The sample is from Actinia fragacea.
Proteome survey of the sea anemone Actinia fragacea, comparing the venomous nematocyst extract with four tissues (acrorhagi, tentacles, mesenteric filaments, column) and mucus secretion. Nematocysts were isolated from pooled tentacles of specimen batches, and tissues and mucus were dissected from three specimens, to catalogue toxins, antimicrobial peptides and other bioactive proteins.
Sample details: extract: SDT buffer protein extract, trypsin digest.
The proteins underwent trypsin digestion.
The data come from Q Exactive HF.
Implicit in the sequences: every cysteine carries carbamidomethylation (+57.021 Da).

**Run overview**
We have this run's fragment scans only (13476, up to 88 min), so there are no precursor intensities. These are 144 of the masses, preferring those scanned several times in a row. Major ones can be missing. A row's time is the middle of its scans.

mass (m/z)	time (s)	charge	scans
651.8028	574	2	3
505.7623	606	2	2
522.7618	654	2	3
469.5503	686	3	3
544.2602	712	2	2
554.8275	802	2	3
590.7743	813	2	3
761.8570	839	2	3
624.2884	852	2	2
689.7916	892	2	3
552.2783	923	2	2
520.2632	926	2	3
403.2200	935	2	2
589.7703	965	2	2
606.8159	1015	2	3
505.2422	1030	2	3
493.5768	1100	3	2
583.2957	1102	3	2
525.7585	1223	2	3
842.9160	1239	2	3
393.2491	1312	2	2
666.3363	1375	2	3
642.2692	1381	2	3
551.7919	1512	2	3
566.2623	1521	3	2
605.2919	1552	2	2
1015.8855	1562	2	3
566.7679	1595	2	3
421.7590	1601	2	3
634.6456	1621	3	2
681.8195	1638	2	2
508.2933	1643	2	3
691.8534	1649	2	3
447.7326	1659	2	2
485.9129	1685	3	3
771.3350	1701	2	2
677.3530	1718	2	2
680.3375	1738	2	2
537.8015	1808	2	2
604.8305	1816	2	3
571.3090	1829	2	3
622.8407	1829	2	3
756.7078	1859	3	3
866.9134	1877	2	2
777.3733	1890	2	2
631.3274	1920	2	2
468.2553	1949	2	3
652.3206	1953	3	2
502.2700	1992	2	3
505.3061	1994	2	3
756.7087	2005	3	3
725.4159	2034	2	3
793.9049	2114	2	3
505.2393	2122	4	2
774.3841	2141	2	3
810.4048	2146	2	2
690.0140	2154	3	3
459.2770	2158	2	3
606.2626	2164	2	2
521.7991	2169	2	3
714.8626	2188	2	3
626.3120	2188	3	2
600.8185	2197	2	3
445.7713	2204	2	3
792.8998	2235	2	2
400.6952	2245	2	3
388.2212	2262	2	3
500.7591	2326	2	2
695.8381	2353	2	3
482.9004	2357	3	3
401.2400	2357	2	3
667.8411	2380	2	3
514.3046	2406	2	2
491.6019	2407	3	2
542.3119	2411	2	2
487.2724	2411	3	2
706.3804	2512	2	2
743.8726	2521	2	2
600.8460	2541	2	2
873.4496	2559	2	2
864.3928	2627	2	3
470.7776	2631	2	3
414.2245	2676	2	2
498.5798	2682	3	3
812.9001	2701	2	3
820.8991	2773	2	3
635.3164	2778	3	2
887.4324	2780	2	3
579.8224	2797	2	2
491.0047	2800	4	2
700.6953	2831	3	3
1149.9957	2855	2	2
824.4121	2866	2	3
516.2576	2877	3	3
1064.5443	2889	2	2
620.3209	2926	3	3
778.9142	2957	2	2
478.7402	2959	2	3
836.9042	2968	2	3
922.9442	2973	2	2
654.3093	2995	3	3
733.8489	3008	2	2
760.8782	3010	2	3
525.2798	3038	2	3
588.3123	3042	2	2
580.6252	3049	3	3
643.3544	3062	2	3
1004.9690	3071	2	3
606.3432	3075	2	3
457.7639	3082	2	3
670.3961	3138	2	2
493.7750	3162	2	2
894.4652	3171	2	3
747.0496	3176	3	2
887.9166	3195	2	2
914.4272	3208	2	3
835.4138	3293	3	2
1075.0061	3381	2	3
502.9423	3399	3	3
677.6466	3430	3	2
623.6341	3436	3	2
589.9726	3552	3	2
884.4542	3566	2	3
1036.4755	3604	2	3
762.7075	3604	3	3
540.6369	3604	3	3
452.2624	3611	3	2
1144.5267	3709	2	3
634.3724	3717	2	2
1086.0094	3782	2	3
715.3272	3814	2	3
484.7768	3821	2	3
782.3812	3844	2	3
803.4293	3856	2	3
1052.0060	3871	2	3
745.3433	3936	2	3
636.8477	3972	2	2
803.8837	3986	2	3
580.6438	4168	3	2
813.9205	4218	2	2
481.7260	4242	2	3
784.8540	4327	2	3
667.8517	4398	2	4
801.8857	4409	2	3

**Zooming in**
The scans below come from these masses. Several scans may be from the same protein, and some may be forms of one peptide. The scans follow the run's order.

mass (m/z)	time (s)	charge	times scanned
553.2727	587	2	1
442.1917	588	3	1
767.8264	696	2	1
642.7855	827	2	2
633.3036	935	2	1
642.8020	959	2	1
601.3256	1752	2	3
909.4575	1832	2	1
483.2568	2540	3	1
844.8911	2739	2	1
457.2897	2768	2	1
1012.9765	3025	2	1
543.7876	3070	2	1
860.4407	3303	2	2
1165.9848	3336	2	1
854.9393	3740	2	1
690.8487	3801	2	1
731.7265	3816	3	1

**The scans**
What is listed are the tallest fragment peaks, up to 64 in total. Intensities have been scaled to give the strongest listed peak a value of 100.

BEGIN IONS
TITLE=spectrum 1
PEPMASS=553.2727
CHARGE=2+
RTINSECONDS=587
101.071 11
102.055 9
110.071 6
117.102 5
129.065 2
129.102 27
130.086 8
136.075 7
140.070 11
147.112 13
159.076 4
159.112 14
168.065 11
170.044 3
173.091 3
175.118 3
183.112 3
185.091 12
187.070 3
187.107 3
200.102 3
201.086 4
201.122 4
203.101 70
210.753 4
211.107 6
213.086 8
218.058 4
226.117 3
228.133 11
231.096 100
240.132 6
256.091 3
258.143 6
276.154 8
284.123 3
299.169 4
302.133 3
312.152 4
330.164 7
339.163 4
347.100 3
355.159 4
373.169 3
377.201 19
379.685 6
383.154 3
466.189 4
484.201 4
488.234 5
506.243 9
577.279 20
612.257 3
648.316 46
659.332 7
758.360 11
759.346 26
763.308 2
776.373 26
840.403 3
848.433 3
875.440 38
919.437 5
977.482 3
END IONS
Putative IDs: {"TEVQAAE[+14.0157]SEK": 0.20, "TEVQAAESE[+14.0157]K": 0.15, "something else": 0.65}
Source protein: mRNA (guanine-N(7))-methyltransferase (LOC116289651, A0A6P8HIP5, Actinia tenebrosa), if the peptide is right
Labelled peaks for the first candidate: 101.071 [imm Q] | 102.055 [imm E] | 129.102 [y1-H2O] | 130.086 [y1-NH3] | 147.112 [y1] | 200.102 [int QA] | 203.101 [a2] | 213.086 [b2-H2O] | 228.133 [int VQ] | 231.096 [b2] | 258.143 [y2-H2O] | 276.154 [y2] | 284.123 [int AE[+14.0157]S-H2O] | 299.169 [int VQA] | 302.133 [int AE[+14.0157]S] | 312.152 [b3-H2O] | 330.164 [b3] | 373.169 [int AAE[+14.0157]S] | 379.685 [y7-H2O(2+)] | 488.234 [y4-H2O] | 506.243 [y4] | 577.279 [y5] | 648.316 [y6] | 758.360 [y7-H2O] | 759.346 [y7-NH3] | 776.373 [y7] | 875.440 [y8]

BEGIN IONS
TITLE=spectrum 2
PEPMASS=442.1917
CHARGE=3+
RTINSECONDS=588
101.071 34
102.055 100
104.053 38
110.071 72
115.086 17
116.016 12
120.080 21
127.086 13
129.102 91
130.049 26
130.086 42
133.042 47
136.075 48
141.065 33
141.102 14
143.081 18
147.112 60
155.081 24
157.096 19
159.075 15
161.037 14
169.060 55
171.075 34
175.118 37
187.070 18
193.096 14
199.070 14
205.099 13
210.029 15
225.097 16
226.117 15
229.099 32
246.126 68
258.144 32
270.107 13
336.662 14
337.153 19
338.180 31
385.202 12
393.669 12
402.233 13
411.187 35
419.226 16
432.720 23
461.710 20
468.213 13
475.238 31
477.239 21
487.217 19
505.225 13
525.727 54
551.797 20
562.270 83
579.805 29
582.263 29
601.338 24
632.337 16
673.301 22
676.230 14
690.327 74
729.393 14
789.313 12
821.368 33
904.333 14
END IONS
Putative IDs: not identified

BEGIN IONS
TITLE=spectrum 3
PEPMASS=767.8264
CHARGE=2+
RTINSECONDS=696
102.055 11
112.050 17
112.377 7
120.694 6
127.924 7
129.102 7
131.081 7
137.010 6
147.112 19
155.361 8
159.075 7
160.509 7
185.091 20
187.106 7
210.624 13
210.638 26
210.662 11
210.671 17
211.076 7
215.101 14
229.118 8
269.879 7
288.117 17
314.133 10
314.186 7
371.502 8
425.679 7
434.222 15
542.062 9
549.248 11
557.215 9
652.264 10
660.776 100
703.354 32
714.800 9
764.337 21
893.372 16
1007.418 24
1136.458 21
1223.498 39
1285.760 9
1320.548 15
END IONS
Putative IDs: {"VDPSENESQDSAEK": 0.99}
Source protein: Glutamate-rich protein 3-like isoform X4 (LOC116299761, A0A6P8I8F9, Actinia tenebrosa)
Labelled peaks: 102.055 [imm E] | 129.102 [y1-H2O] | 131.081 [int SA-CO] | 147.112 [y1] | 159.075 [int SA] | 185.091 [int PS] | 187.106 [a2] | 215.101 [b2] | 288.117 [int SAE] | 314.133 [int PSE] | 434.222 [y4] | 549.248 [y5] | 557.215 [int PSENE] | 652.264 [y12-NH3(2+)] | 660.776 [y12(2+)] | 764.337 [y7] | 893.372 [y8] | 1007.418 [y9] | 1136.458 [y10] | 1223.498 [y11] | 1320.548 [y12]

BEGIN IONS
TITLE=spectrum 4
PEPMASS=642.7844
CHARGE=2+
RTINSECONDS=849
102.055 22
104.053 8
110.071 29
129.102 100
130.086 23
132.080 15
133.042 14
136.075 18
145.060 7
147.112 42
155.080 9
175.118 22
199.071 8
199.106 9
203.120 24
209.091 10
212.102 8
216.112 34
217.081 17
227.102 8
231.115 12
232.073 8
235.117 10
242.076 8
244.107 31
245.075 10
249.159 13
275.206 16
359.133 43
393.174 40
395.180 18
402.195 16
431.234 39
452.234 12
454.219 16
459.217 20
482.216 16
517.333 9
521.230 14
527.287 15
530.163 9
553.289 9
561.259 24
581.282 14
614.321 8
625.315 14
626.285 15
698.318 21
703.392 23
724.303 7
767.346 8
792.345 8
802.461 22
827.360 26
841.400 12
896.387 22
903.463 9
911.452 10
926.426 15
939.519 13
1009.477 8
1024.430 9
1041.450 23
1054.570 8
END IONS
Putative IDs: {"GWDVEHGNNEK": 0.99}
Source protein: GRB10-interacting GYF protein 2-like isoform X1 (LOC116305940, A0A6P8IWM8, Actinia tenebrosa)
Labelled peaks: 102.055 [imm E] | 110.071 [imm H] | 129.102 [y1-H2O] | 130.086 [y1-NH3] | 147.112 [y1] | 216.112 [a2] | 244.107 [b2] | 359.133 [b3] | 521.230 [y9(2+)] | 561.259 [y5] | 698.318 [y6] | 724.303 [b6] | 827.360 [y7] | 926.426 [y8] | 1024.430 [y9-NH3] | 1041.450 [y9]
Another precursor seems to contribute: MVNHVADELKK, charge 2, m/z 642.34; its peaks: 231.115 [b2] | 275.206 [y2] | 482.216 [b4] | 517.333 [y4] | 581.282 [b5] | 703.392 [y6] | 767.346 [b7] | 802.461 [y7] | 896.387 [b8] | 939.519 [y8] | 1009.477 [b9]

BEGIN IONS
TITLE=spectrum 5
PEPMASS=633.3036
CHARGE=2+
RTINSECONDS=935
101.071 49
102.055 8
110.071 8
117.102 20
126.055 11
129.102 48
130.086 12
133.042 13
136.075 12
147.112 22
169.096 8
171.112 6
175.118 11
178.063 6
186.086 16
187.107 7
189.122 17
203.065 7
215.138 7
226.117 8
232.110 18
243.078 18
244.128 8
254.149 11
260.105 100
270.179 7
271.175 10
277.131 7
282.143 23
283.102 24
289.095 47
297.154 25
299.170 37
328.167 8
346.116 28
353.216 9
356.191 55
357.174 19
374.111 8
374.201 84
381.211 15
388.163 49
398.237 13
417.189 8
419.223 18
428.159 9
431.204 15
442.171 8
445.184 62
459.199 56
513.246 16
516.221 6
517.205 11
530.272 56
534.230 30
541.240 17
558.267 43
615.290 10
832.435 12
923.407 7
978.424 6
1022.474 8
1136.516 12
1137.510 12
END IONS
Putative IDs: {"KDVDQFDEAAK": 0.90}
Source protein: X-ray repair cross-complementing protein 5 (LOC116290096, A0A6P8H938, Actinia tenebrosa)
Labelled peaks: 101.071 [imm Q] | 102.055 [imm E] | 129.102 [y1-H2O] | 130.086 [y1-NH3] | 147.112 [y1] | 226.117 [b2-H2O] | 244.128 [b2] | 271.175 [y3-H2O] | 923.407 [y8] | 1022.474 [y9] | 1137.510 [y10]

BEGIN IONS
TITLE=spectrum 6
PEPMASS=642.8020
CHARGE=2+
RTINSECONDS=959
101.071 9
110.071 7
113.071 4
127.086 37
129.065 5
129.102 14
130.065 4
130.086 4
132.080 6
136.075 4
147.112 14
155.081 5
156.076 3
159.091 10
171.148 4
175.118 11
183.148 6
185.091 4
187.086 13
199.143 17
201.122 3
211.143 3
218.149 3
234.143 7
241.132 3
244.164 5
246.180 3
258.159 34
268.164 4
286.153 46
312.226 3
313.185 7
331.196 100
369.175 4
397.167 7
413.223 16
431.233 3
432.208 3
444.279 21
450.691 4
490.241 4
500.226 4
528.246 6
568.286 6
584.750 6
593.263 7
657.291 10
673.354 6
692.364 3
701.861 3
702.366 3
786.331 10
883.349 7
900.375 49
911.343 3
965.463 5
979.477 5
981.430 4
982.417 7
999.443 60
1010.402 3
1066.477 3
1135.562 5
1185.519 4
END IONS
Putative IDs: {"VWVNEEDHTR": 0.99}
Source protein: creatine kinase (LOC116305716, A0A6P8IWT5, Actinia tenebrosa)
Labelled peaks: 110.071 [imm H] | 159.091 [imm W] | 175.118 [y1] | 258.159 [a2] | 286.153 [b2] | 413.223 [y3] | 450.691 [y7(2+)] | 500.226 [y8(2+)] | 528.246 [y4] | 584.750 [y9-NH3(2+)] | 593.263 [y9(2+)] | 657.291 [y5] | 786.331 [y6] | 883.349 [y7-NH3] | 900.375 [y7] | 981.430 [y8-H2O] | 982.417 [y8-NH3] | 999.443 [y8] | 1185.519 [y9]

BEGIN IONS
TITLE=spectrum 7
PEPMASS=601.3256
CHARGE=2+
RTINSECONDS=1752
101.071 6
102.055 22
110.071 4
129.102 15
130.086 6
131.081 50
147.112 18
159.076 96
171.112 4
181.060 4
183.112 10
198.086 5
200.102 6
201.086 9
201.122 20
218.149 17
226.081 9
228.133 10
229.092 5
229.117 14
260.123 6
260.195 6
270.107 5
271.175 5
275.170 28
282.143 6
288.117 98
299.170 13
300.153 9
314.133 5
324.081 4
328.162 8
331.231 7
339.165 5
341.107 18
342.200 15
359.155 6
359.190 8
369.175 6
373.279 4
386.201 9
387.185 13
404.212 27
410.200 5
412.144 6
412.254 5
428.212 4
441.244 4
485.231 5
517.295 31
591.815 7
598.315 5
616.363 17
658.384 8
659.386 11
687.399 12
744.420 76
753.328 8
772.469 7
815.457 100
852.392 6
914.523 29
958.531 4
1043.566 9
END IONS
Putative IDs: {"SAEVAGAVIEGAK": 0.99}
Source protein: DELTA-actitoxin-Afr1b (P0DUW8, Actinia fragacea)
Labelled peaks: 102.055 [imm E] | 129.102 [y1-H2O] | 130.086 [y1-NH3] | 131.081 [a2] | 147.112 [y1] | 159.076 [b2] | 171.112 [int VA] | 200.102 [int AGA] | 201.086 [int AE] | 201.122 [y2-NH3] | 218.149 [y2] | 228.133 [int VAG] | 229.117 [int EV] | 260.123 [a3] | 270.107 [b3-H2O] | 275.170 [y3] | 282.143 [int AEV-H2O] | 288.117 [b3] | 299.170 [int VAGA] | 300.153 [int AEV] | 342.200 [int VIE] | 359.190 [a4] | 369.175 [b4-H2O] | 386.201 [y4-H2O] | 387.185 [b4] | 404.212 [y4] | 517.295 [y5] | 616.363 [y6] | 687.399 [y7] | 744.420 [y8] | 815.457 [y9] | 914.523 [y10] | 1043.566 [y11]

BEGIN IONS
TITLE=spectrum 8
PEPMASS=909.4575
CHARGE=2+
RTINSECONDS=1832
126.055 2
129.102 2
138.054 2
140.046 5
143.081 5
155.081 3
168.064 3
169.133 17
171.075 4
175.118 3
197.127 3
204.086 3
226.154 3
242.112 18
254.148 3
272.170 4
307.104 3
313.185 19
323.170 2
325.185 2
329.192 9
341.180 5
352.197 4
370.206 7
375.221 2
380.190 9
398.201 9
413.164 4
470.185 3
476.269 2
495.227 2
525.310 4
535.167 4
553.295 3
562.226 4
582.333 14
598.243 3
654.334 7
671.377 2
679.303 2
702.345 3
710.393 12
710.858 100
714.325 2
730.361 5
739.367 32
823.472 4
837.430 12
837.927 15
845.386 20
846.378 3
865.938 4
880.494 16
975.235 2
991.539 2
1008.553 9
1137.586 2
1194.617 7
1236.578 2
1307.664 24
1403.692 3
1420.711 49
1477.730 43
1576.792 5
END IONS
Putative IDs: {"SGPVGP[+15.9949]P[+15.9949]GEQGIQGPVGPR": 0.90}
Source protein: Collagen alpha-1(I) chain-like (LOC116308258, A0A6P8J9T5, Actinia tenebrosa)
Labelled peaks: 143.081 [int GP[+15.9949]-CO] | 155.081 [int GP] | 169.133 [int PV-CO] | 171.075 [int GP[+15.9949]] | 175.118 [y1] | 197.127 [int PV] | 242.112 [b3] | 254.148 [int GPV] | 272.170 [y2] | 313.185 [a4] | 323.170 [b4-H2O] | 329.192 [y3] | 341.180 [b4] | 370.206 [a5] | 380.190 [b5-H2O] | 398.201 [b5] | 413.164 [int P[+15.9949]P[+15.9949]GE] | 525.310 [y5] | 582.333 [y6] | 598.243 [int P[+15.9949]P[+15.9949]GEQG] | 654.334 [y13(2+)] | 702.345 [y14-NH3(2+)] | 710.393 [y7] | 710.858 [y14(2+)] | 730.361 [y15-H2O(2+)] | 739.367 [y15(2+)] | 823.472 [y8] | 837.430 [y17(2+)] | 837.927 [y17(2+) 13C] | 865.938 [y18(2+)] | 880.494 [y9] | 1008.553 [y10] | 1137.586 [y11] | 1194.617 [y12] | 1236.578 [b13] | 1307.664 [y13] | 1403.692 [y14-NH3] | 1420.711 [y14] | 1477.730 [y15] | 1576.792 [y16]

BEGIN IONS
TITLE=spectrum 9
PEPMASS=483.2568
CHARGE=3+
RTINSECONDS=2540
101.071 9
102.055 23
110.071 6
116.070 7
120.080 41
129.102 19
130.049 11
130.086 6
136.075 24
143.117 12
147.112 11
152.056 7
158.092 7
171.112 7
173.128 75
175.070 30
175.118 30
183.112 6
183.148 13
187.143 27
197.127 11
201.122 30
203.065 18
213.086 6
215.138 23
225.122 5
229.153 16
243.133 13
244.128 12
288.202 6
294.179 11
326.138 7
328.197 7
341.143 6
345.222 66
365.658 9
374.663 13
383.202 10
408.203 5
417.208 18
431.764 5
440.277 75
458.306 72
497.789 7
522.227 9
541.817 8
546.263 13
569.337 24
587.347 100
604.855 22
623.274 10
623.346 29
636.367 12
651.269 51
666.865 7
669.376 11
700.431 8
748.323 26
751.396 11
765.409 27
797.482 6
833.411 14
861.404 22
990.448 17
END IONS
Putative IDs: {"DSYREPIELGIR": 0.99}
Source protein: Sperm-associated antigen 8-like (LOC116306643, A0A6P8J3J4, Actinia tenebrosa)
Labelled peaks: 102.055 [imm E] | 136.075 [imm Y] | 143.117 [int LG-CO] | 158.092 [y1-NH3] | 171.112 [int LG] | 175.070 [a2] | 175.118 [y1] | 203.065 [b2] | 215.138 [int IE-CO] | 225.122 [int IE-H2O] | 243.133 [int IE] | 288.202 [y2] | 294.179 [y5(2+)] | 326.138 [b5(2+)] | 328.197 [y3-NH3] | 345.222 [y3] | 365.658 [b6-H2O(2+)] | 374.663 [b6(2+)] | 383.202 [int REP] | 458.306 [y4] | 522.227 [b4] | 541.817 [y9(2+)] | 546.263 [int YREP] | 569.337 [y5-H2O] | 587.347 [y5] | 623.274 [a5] | 623.346 [y10(2+)] | 651.269 [b5] | 666.865 [y11(2+)] | 700.431 [y6] | 748.323 [b6] | 797.482 [y7] | 833.411 [a7] | 861.404 [b7] | 990.448 [b8]

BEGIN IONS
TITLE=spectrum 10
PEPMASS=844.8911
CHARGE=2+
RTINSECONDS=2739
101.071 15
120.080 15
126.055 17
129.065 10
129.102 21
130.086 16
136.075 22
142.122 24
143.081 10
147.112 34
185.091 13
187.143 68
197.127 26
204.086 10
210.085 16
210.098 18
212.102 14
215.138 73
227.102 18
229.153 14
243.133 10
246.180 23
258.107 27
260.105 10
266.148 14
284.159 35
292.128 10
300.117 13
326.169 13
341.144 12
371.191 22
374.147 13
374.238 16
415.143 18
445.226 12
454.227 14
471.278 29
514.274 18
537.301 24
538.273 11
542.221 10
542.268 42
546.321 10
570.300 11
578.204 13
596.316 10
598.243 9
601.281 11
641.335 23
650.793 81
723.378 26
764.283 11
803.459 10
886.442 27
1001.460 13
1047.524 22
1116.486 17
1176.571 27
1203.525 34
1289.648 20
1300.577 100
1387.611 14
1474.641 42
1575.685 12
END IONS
Putative IDs: {"ITSSPSDDYWYQVK": 0.99}
Source protein: Nck-associated protein 1 homolog isoform X2 (LOC116294716, A0A6P8I037, Actinia tenebrosa)
Labelled peaks: 101.071 [imm Q] | 129.102 [y1-H2O] | 130.086 [y1-NH3] | 136.075 [imm Y] | 147.112 [y1] | 185.091 [int SP] | 187.143 [a2] | 197.127 [b2-H2O] | 215.138 [b2] | 229.153 [y2-NH3] | 246.180 [y2] | 284.159 [b3-H2O] | 292.128 [int YQ] | 300.117 [int PSD] | 371.191 [b4-H2O] | 374.238 [y3] | 415.143 [int PSDD] | 537.301 [y4] | 578.204 [int PSDDY] | 650.793 [y10(2+)] | 723.378 [y5] | 764.283 [int PSDDYW] | 886.442 [y6] | 1001.460 [y7] | 1116.486 [y8] | 1203.525 [y9] | 1300.577 [y10] | 1387.611 [y11] | 1474.641 [y12] | 1575.685 [y13]
Another precursor seems to contribute: AAAGELEEDSGLSQLAK, charge 2, m/z 844.92; its peaks: 143.081 [b2] | 546.321 [y5] | 803.459 [y8] | 1047.524 [y10] | 1176.571 [y11] | 1289.648 [y12]

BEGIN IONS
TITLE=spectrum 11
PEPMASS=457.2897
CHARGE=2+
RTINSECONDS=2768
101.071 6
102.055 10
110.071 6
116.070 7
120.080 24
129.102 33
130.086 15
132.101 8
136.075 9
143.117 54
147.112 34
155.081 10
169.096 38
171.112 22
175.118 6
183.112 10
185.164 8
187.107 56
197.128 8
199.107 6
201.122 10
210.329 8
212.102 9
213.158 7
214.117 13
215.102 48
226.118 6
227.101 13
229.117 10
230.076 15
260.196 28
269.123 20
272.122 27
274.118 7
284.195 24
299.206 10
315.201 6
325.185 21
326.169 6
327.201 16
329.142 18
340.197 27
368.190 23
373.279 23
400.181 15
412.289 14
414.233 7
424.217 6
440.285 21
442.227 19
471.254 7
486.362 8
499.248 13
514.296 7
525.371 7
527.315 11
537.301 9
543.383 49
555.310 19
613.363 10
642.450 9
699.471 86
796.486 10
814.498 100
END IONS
Putative IDs: {"VDGVGLLIK": 0.99}
Source protein: creatine kinase (LOC116305716, A0A6P8IWT5, Actinia tenebrosa)
Labelled peaks: 129.102 [y1-H2O] | 130.086 [y1-NH3] | 143.117 [int GL-CO] | 147.112 [y1] | 171.112 [int GL] | 187.107 [a2] | 214.117 [int GVG] | 215.102 [b2] | 260.196 [y2] | 272.122 [b3] | 284.195 [int GLL] | 327.201 [int GVGL] | 329.142 [int DGVG] | 373.279 [y3] | 486.362 [y4] | 543.383 [y5] | 642.450 [y6] | 699.471 [y7] | 796.486 [y8-H2O] | 814.498 [y8]

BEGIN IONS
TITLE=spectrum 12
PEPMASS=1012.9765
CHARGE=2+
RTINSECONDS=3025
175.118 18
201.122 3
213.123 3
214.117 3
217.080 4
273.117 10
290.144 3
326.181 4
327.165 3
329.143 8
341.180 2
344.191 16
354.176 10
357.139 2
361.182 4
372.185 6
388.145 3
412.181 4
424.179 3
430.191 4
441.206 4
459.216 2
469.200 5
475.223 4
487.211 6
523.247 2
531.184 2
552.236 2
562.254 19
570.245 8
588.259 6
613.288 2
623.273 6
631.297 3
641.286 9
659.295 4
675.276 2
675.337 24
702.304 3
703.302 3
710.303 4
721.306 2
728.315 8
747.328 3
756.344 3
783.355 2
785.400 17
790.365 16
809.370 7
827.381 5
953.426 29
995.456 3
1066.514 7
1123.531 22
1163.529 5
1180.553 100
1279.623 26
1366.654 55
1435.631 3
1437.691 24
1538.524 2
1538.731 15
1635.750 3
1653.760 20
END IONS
Putative IDs: {"GTGGVDTASVGGIYDISNADR": 0.99}
Source protein: creatine kinase (LOC116305716, A0A6P8IWT5, Actinia tenebrosa)
Labelled peaks: 175.118 [y1] | 201.122 [int IS] | 214.117 [int GGV] | 217.080 [int DT] | 273.117 [b4] | 290.144 [y2] | 329.143 [int GGVD] | 344.191 [a5] | 354.176 [b5-H2O] | 361.182 [y3] | 372.185 [b5] | 388.145 [int SNAD] | 430.191 [int DISN] | 459.216 [a6] | 469.200 [b6-H2O] | 475.223 [y4] | 487.211 [b6] | 562.254 [y5] | 570.245 [b7-H2O] | 588.259 [b7] | 631.297 [a8] | 641.286 [b8-H2O] | 659.295 [b8] | 675.337 [y6] | 728.315 [b9-H2O] | 790.365 [y7] | 827.381 [y16(2+)] | 953.426 [y8] | 1066.514 [y9] | 1123.531 [y10] | 1163.529 [y11-NH3] | 1180.553 [y11] | 1279.623 [y12] | 1366.654 [y13] | 1437.691 [y14] | 1538.731 [y15] | 1635.750 [y16-H2O] | 1653.760 [y16]

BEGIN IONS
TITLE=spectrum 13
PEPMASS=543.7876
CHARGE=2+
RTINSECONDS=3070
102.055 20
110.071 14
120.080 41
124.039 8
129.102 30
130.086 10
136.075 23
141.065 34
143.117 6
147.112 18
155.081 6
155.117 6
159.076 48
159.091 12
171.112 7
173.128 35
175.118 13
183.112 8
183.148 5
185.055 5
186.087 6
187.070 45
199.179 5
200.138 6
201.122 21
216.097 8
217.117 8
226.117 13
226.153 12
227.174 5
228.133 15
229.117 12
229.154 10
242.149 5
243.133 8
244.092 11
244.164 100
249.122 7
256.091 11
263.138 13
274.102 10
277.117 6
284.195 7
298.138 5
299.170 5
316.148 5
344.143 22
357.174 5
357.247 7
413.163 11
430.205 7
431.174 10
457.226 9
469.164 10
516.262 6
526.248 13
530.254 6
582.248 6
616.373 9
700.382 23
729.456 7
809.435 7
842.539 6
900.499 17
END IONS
Putative IDs: {"GESIDDLIPK": 0.99}
Source protein: creatine kinase (LOC116305716, A0A6P8IWT5, Actinia tenebrosa)
Labelled peaks: 102.055 [imm E] | 129.102 [y1-H2O] | 130.086 [y1-NH3] | 147.112 [y1] | 159.076 [a2] | 187.070 [b2] | 226.153 [y2-H2O] | 244.164 [y2] | 256.091 [b3-H2O] | 274.102 [b3] | 298.138 [int SID-H2O] | 316.148 [int SID] | 344.143 [int IDD] | 357.247 [y3] | 431.174 [int SIDD] | 457.226 [int IDDL] | 700.382 [y6] | 900.499 [y8]

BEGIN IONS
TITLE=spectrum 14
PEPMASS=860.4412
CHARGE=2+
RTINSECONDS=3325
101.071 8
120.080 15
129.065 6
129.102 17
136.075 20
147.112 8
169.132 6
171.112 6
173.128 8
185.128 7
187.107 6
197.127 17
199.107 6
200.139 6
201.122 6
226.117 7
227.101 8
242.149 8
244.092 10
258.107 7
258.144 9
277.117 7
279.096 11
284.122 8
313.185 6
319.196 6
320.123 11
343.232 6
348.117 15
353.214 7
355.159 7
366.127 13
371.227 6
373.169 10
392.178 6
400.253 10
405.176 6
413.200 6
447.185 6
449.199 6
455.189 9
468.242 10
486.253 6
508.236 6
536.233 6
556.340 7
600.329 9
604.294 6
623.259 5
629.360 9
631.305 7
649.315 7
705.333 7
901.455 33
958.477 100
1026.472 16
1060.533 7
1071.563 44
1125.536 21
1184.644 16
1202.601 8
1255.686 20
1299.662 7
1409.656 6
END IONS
Putative IDs: {"YDSVALLGPENELTAK": 0.99}
Source protein: Presequence protease, mitochondrial (LOC116298996, A0A6P8I4G8, Actinia tenebrosa)
Labelled peaks: 129.102 [y1-H2O] | 136.075 [imm Y] | 147.112 [y1] | 171.112 [int VA] | 185.128 [int AL] | 187.107 [int SV] | 199.107 [int PE-CO] | 200.139 [y2-H2O] | 201.122 [y2-NH3] | 227.101 [int PE] | 244.092 [int EN] | 258.144 [int SVA] | 279.096 [b2] | 284.122 [int GPE] | 319.196 [y3] | 348.117 [b3-H2O] | 366.127 [b3] | 371.227 [int SVAL] | 373.169 [int DSVA] | 447.185 [b4-H2O] | 508.236 [a5] | 536.233 [b5] | 631.305 [b6-H2O] | 649.315 [b6] | 901.455 [y8] | 958.477 [y9] | 1071.563 [y10] | 1184.644 [y11] | 1255.686 [y12]

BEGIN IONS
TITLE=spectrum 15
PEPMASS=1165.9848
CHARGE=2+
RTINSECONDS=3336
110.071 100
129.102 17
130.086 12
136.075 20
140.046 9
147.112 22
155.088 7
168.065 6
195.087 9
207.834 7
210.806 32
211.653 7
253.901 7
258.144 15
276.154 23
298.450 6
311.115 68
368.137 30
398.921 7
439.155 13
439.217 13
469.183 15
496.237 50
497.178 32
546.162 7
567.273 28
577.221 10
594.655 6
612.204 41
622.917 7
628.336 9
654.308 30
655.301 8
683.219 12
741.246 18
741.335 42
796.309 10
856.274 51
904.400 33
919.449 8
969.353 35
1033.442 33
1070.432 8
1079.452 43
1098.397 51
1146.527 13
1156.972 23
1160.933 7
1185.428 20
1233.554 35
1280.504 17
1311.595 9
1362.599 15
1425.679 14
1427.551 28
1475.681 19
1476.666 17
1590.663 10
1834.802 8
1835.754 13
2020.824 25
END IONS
Putative IDs: {"[+42.0106]-MHGEDEDLESLEYSSAGYEK": 0.99}
Source protein: dCMP deaminase (LOC116304817, A0A6P8ITV8, Actinia tenebrosa)
Labelled peaks: 110.071 [imm H] | 129.102 [y1-H2O] | 130.086 [y1-NH3] | 136.075 [imm Y] | 147.112 [y1] | 195.087 [int HG] | 258.144 [y2-H2O] | 276.154 [y2] | 311.115 [b2] | 368.137 [b3] | 439.155 [int HGED] | 439.217 [y3] | 469.183 [a4] | 496.237 [y4] | 497.178 [b4] | 567.273 [y5] | 612.204 [b5] | 654.308 [y6] | 741.246 [b6] | 741.335 [y7] | 856.274 [b7] | 904.400 [y8] | 969.353 [b8] | 1033.442 [y9] | 1079.452 [y19(2+)] | 1098.397 [b9] | 1146.527 [y10] | 1156.972 [parent-H2O(2+)] | 1185.428 [b10] | 1233.554 [y11] | 1280.504 [b11-H2O] | 1362.599 [y12] | 1427.551 [b12] | 1475.681 [y13] | 2020.824 [y18]

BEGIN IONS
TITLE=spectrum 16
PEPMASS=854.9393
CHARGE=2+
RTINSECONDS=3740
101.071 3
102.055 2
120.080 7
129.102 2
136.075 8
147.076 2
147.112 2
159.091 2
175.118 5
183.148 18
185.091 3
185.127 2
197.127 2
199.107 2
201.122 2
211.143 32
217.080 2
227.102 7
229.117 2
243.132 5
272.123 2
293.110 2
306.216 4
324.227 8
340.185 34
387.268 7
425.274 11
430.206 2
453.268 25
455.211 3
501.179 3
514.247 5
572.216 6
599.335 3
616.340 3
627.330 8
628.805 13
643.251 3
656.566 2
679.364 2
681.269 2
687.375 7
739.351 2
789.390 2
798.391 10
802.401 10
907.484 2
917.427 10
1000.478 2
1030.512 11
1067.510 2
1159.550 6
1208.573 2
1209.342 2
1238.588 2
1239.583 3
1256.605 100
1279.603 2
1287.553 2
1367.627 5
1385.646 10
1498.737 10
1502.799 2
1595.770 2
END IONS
Putative IDs: {"LPLEPELDDANDVLR": 0.99}
Source protein: a variant or close relative of dCMP deaminase (LOC116304817, A0A6P8ITV8, Actinia tenebrosa)
Labelled peaks: 102.055 [imm E] | 175.118 [y1] | 183.148 [a2] | 199.107 [int EP-CO] | 201.122 [int LD-CO] | 211.143 [b2] | 227.102 [int EP] | 229.117 [int LD] | 243.132 [int LE] | 306.216 [b3-H2O] | 324.227 [b3] | 340.185 [int PLE] | 387.268 [y3] | 425.274 [a4] | 453.268 [b4] | 455.211 [int PELD] | 616.340 [y5] | 628.805 [y11(2+)] | 679.364 [b6] | 687.375 [y6] | 789.390 [y14-H2O(2+)] | 798.391 [y14(2+)] | 802.401 [y7] | 917.427 [y8] | 1030.512 [y9] | 1159.550 [y10] | 1238.588 [y11-H2O] | 1239.583 [y11-NH3] | 1256.605 [y11] | 1367.627 [y12-H2O] | 1385.646 [y12] | 1498.737 [y13] | 1595.770 [y14]

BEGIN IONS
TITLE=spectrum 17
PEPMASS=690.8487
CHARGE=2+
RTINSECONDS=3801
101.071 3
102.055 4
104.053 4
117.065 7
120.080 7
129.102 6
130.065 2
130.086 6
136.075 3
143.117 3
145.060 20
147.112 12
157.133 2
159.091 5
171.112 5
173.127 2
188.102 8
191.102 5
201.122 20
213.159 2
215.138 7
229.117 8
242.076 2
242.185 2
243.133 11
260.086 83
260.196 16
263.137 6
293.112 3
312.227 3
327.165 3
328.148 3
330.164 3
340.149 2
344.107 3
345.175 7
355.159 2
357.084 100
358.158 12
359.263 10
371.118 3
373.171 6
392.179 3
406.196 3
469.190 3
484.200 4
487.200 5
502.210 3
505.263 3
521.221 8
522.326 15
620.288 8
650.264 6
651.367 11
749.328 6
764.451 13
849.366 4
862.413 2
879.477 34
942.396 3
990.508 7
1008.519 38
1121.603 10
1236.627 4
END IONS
Putative IDs: {"SGDLEDLEYVLK": 0.99}
Source protein: Nck-associated protein 1 homolog isoform X2 (LOC116294716, A0A6P8I037, Actinia tenebrosa)
Labelled peaks: 102.055 [imm E] | 117.065 [a2] | 129.102 [y1-H2O] | 130.086 [y1-NH3] | 136.075 [imm Y] | 145.060 [b2] | 147.112 [y1] | 201.122 [int DL-CO] | 213.159 [int VL] | 215.138 [int LE-CO] | 229.117 [int DL] | 242.076 [b3-H2O] | 242.185 [y2-H2O] | 243.133 [int LE] | 260.086 [b3] | 260.196 [y2] | 263.137 [int YV] | 293.112 [int EY] | 340.149 [int DLE-H2O] | 345.175 [a4] | 355.159 [b4-H2O] | 358.158 [int DLE] | 359.263 [y3] | 373.171 [b4] | 392.179 [int EYV] | 406.196 [int LEY] | 484.200 [b5-H2O] | 487.200 [int EDLE] | 502.210 [b5] | 505.263 [int LEYV] | 521.221 [int DLEY] | 522.326 [y4] | 651.367 [y5] | 764.451 [y6] | 879.477 [y7] | 990.508 [y8-H2O] | 1008.519 [y8] | 1121.603 [y9] | 1236.627 [y10]

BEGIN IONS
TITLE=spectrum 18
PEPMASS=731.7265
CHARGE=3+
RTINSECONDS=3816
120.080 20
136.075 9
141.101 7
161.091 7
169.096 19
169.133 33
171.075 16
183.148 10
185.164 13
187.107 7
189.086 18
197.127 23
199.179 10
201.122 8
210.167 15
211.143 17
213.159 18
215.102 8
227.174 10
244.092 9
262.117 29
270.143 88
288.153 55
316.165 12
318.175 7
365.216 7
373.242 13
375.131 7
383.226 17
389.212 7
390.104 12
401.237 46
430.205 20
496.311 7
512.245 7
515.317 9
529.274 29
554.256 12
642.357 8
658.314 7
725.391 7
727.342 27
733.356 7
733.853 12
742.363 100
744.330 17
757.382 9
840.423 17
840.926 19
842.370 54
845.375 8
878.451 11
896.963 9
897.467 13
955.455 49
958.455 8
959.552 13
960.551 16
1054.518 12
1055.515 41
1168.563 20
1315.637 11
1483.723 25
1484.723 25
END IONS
Putative IDs: unassigned

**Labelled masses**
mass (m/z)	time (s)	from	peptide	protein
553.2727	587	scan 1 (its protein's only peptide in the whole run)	TEVQAAE[+14.0157]SEK (only a guess)	mRNA (guanine-N(7))-methyltransferase (A0A6P8HIP5), if the peptide is right (rests on one peptide)
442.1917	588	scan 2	unlabelled	-
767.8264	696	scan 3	VDPSENESQDSAEK	Glutamate-rich protein 3-like isoform X4 (A0A6P8I8F9)
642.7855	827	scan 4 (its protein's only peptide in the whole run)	GWDVEHGNNEK	GRB10-interacting GYF protein 2-like isoform X1 (A0A6P8IWM8) (rests on one peptide)
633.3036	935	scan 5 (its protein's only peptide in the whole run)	KDVDQFDEAAK	X-ray repair cross-complementing protein 5 (A0A6P8H938) (rests on one peptide)
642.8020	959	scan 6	VWVNEEDHTR	creatine kinase (A0A6P8IWT5)
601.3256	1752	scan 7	SAEVAGAVIEGAK	DELTA-actitoxin-Afr1b (P0DUW8)
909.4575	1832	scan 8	SGPVGP[+15.9949]P[+15.9949]GEQGIQGPVGPR	Collagen alpha-1(I) chain-like (A0A6P8J9T5)
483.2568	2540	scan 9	DSYREPIELGIR	Sperm-associated antigen 8-like (A0A6P8J3J4)
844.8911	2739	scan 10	ITSSPSDDYWYQVK	Nck-associated protein 1 homolog isoform X2 (A0A6P8I037)
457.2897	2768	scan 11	VDGVGLLIK	creatine kinase (A0A6P8IWT5)
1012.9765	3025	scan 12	GTGGVDTASVGGIYDISNADR	creatine kinase (A0A6P8IWT5)
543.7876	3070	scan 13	GESIDDLIPK	creatine kinase (A0A6P8IWT5)
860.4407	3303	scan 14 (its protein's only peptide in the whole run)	YDSVALLGPENELTAK	Presequence protease, mitochondrial (A0A6P8I4G8) (rests on one peptide)
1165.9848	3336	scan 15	[+42.0106]-MHGEDEDLESLEYSSAGYEK	dCMP deaminase (A0A6P8ITV8)
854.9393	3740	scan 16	LPLEPELDDANDVLR	a variant or close relative of dCMP deaminase (A0A6P8ITV8)
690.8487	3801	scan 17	SGDLEDLEYVLK	Nck-associated protein 1 homolog isoform X2 (A0A6P8I037)
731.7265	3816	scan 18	unlabelled	-

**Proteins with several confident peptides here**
- Scans 6, 11, 12 and 13: 4 peptides of creatine kinase (LOC116305716, A0A6P8IWT5, Actinia tenebrosa). These scans cover residues 224-233, 319-339, 352-360 and 368-377 of its 377 residues.
- Scans 10 and 17: 2 peptides of Nck-associated protein 1 homolog isoform X2 (LOC116294716, A0A6P8I037, Actinia tenebrosa). These scans cover residues 1025-1038 and 1071-1082 of its 1436 residues.
- Scans 15 and 16: 2 peptides of dCMP deaminase (LOC116304817, A0A6P8ITV8, Actinia tenebrosa) or of its close relatives.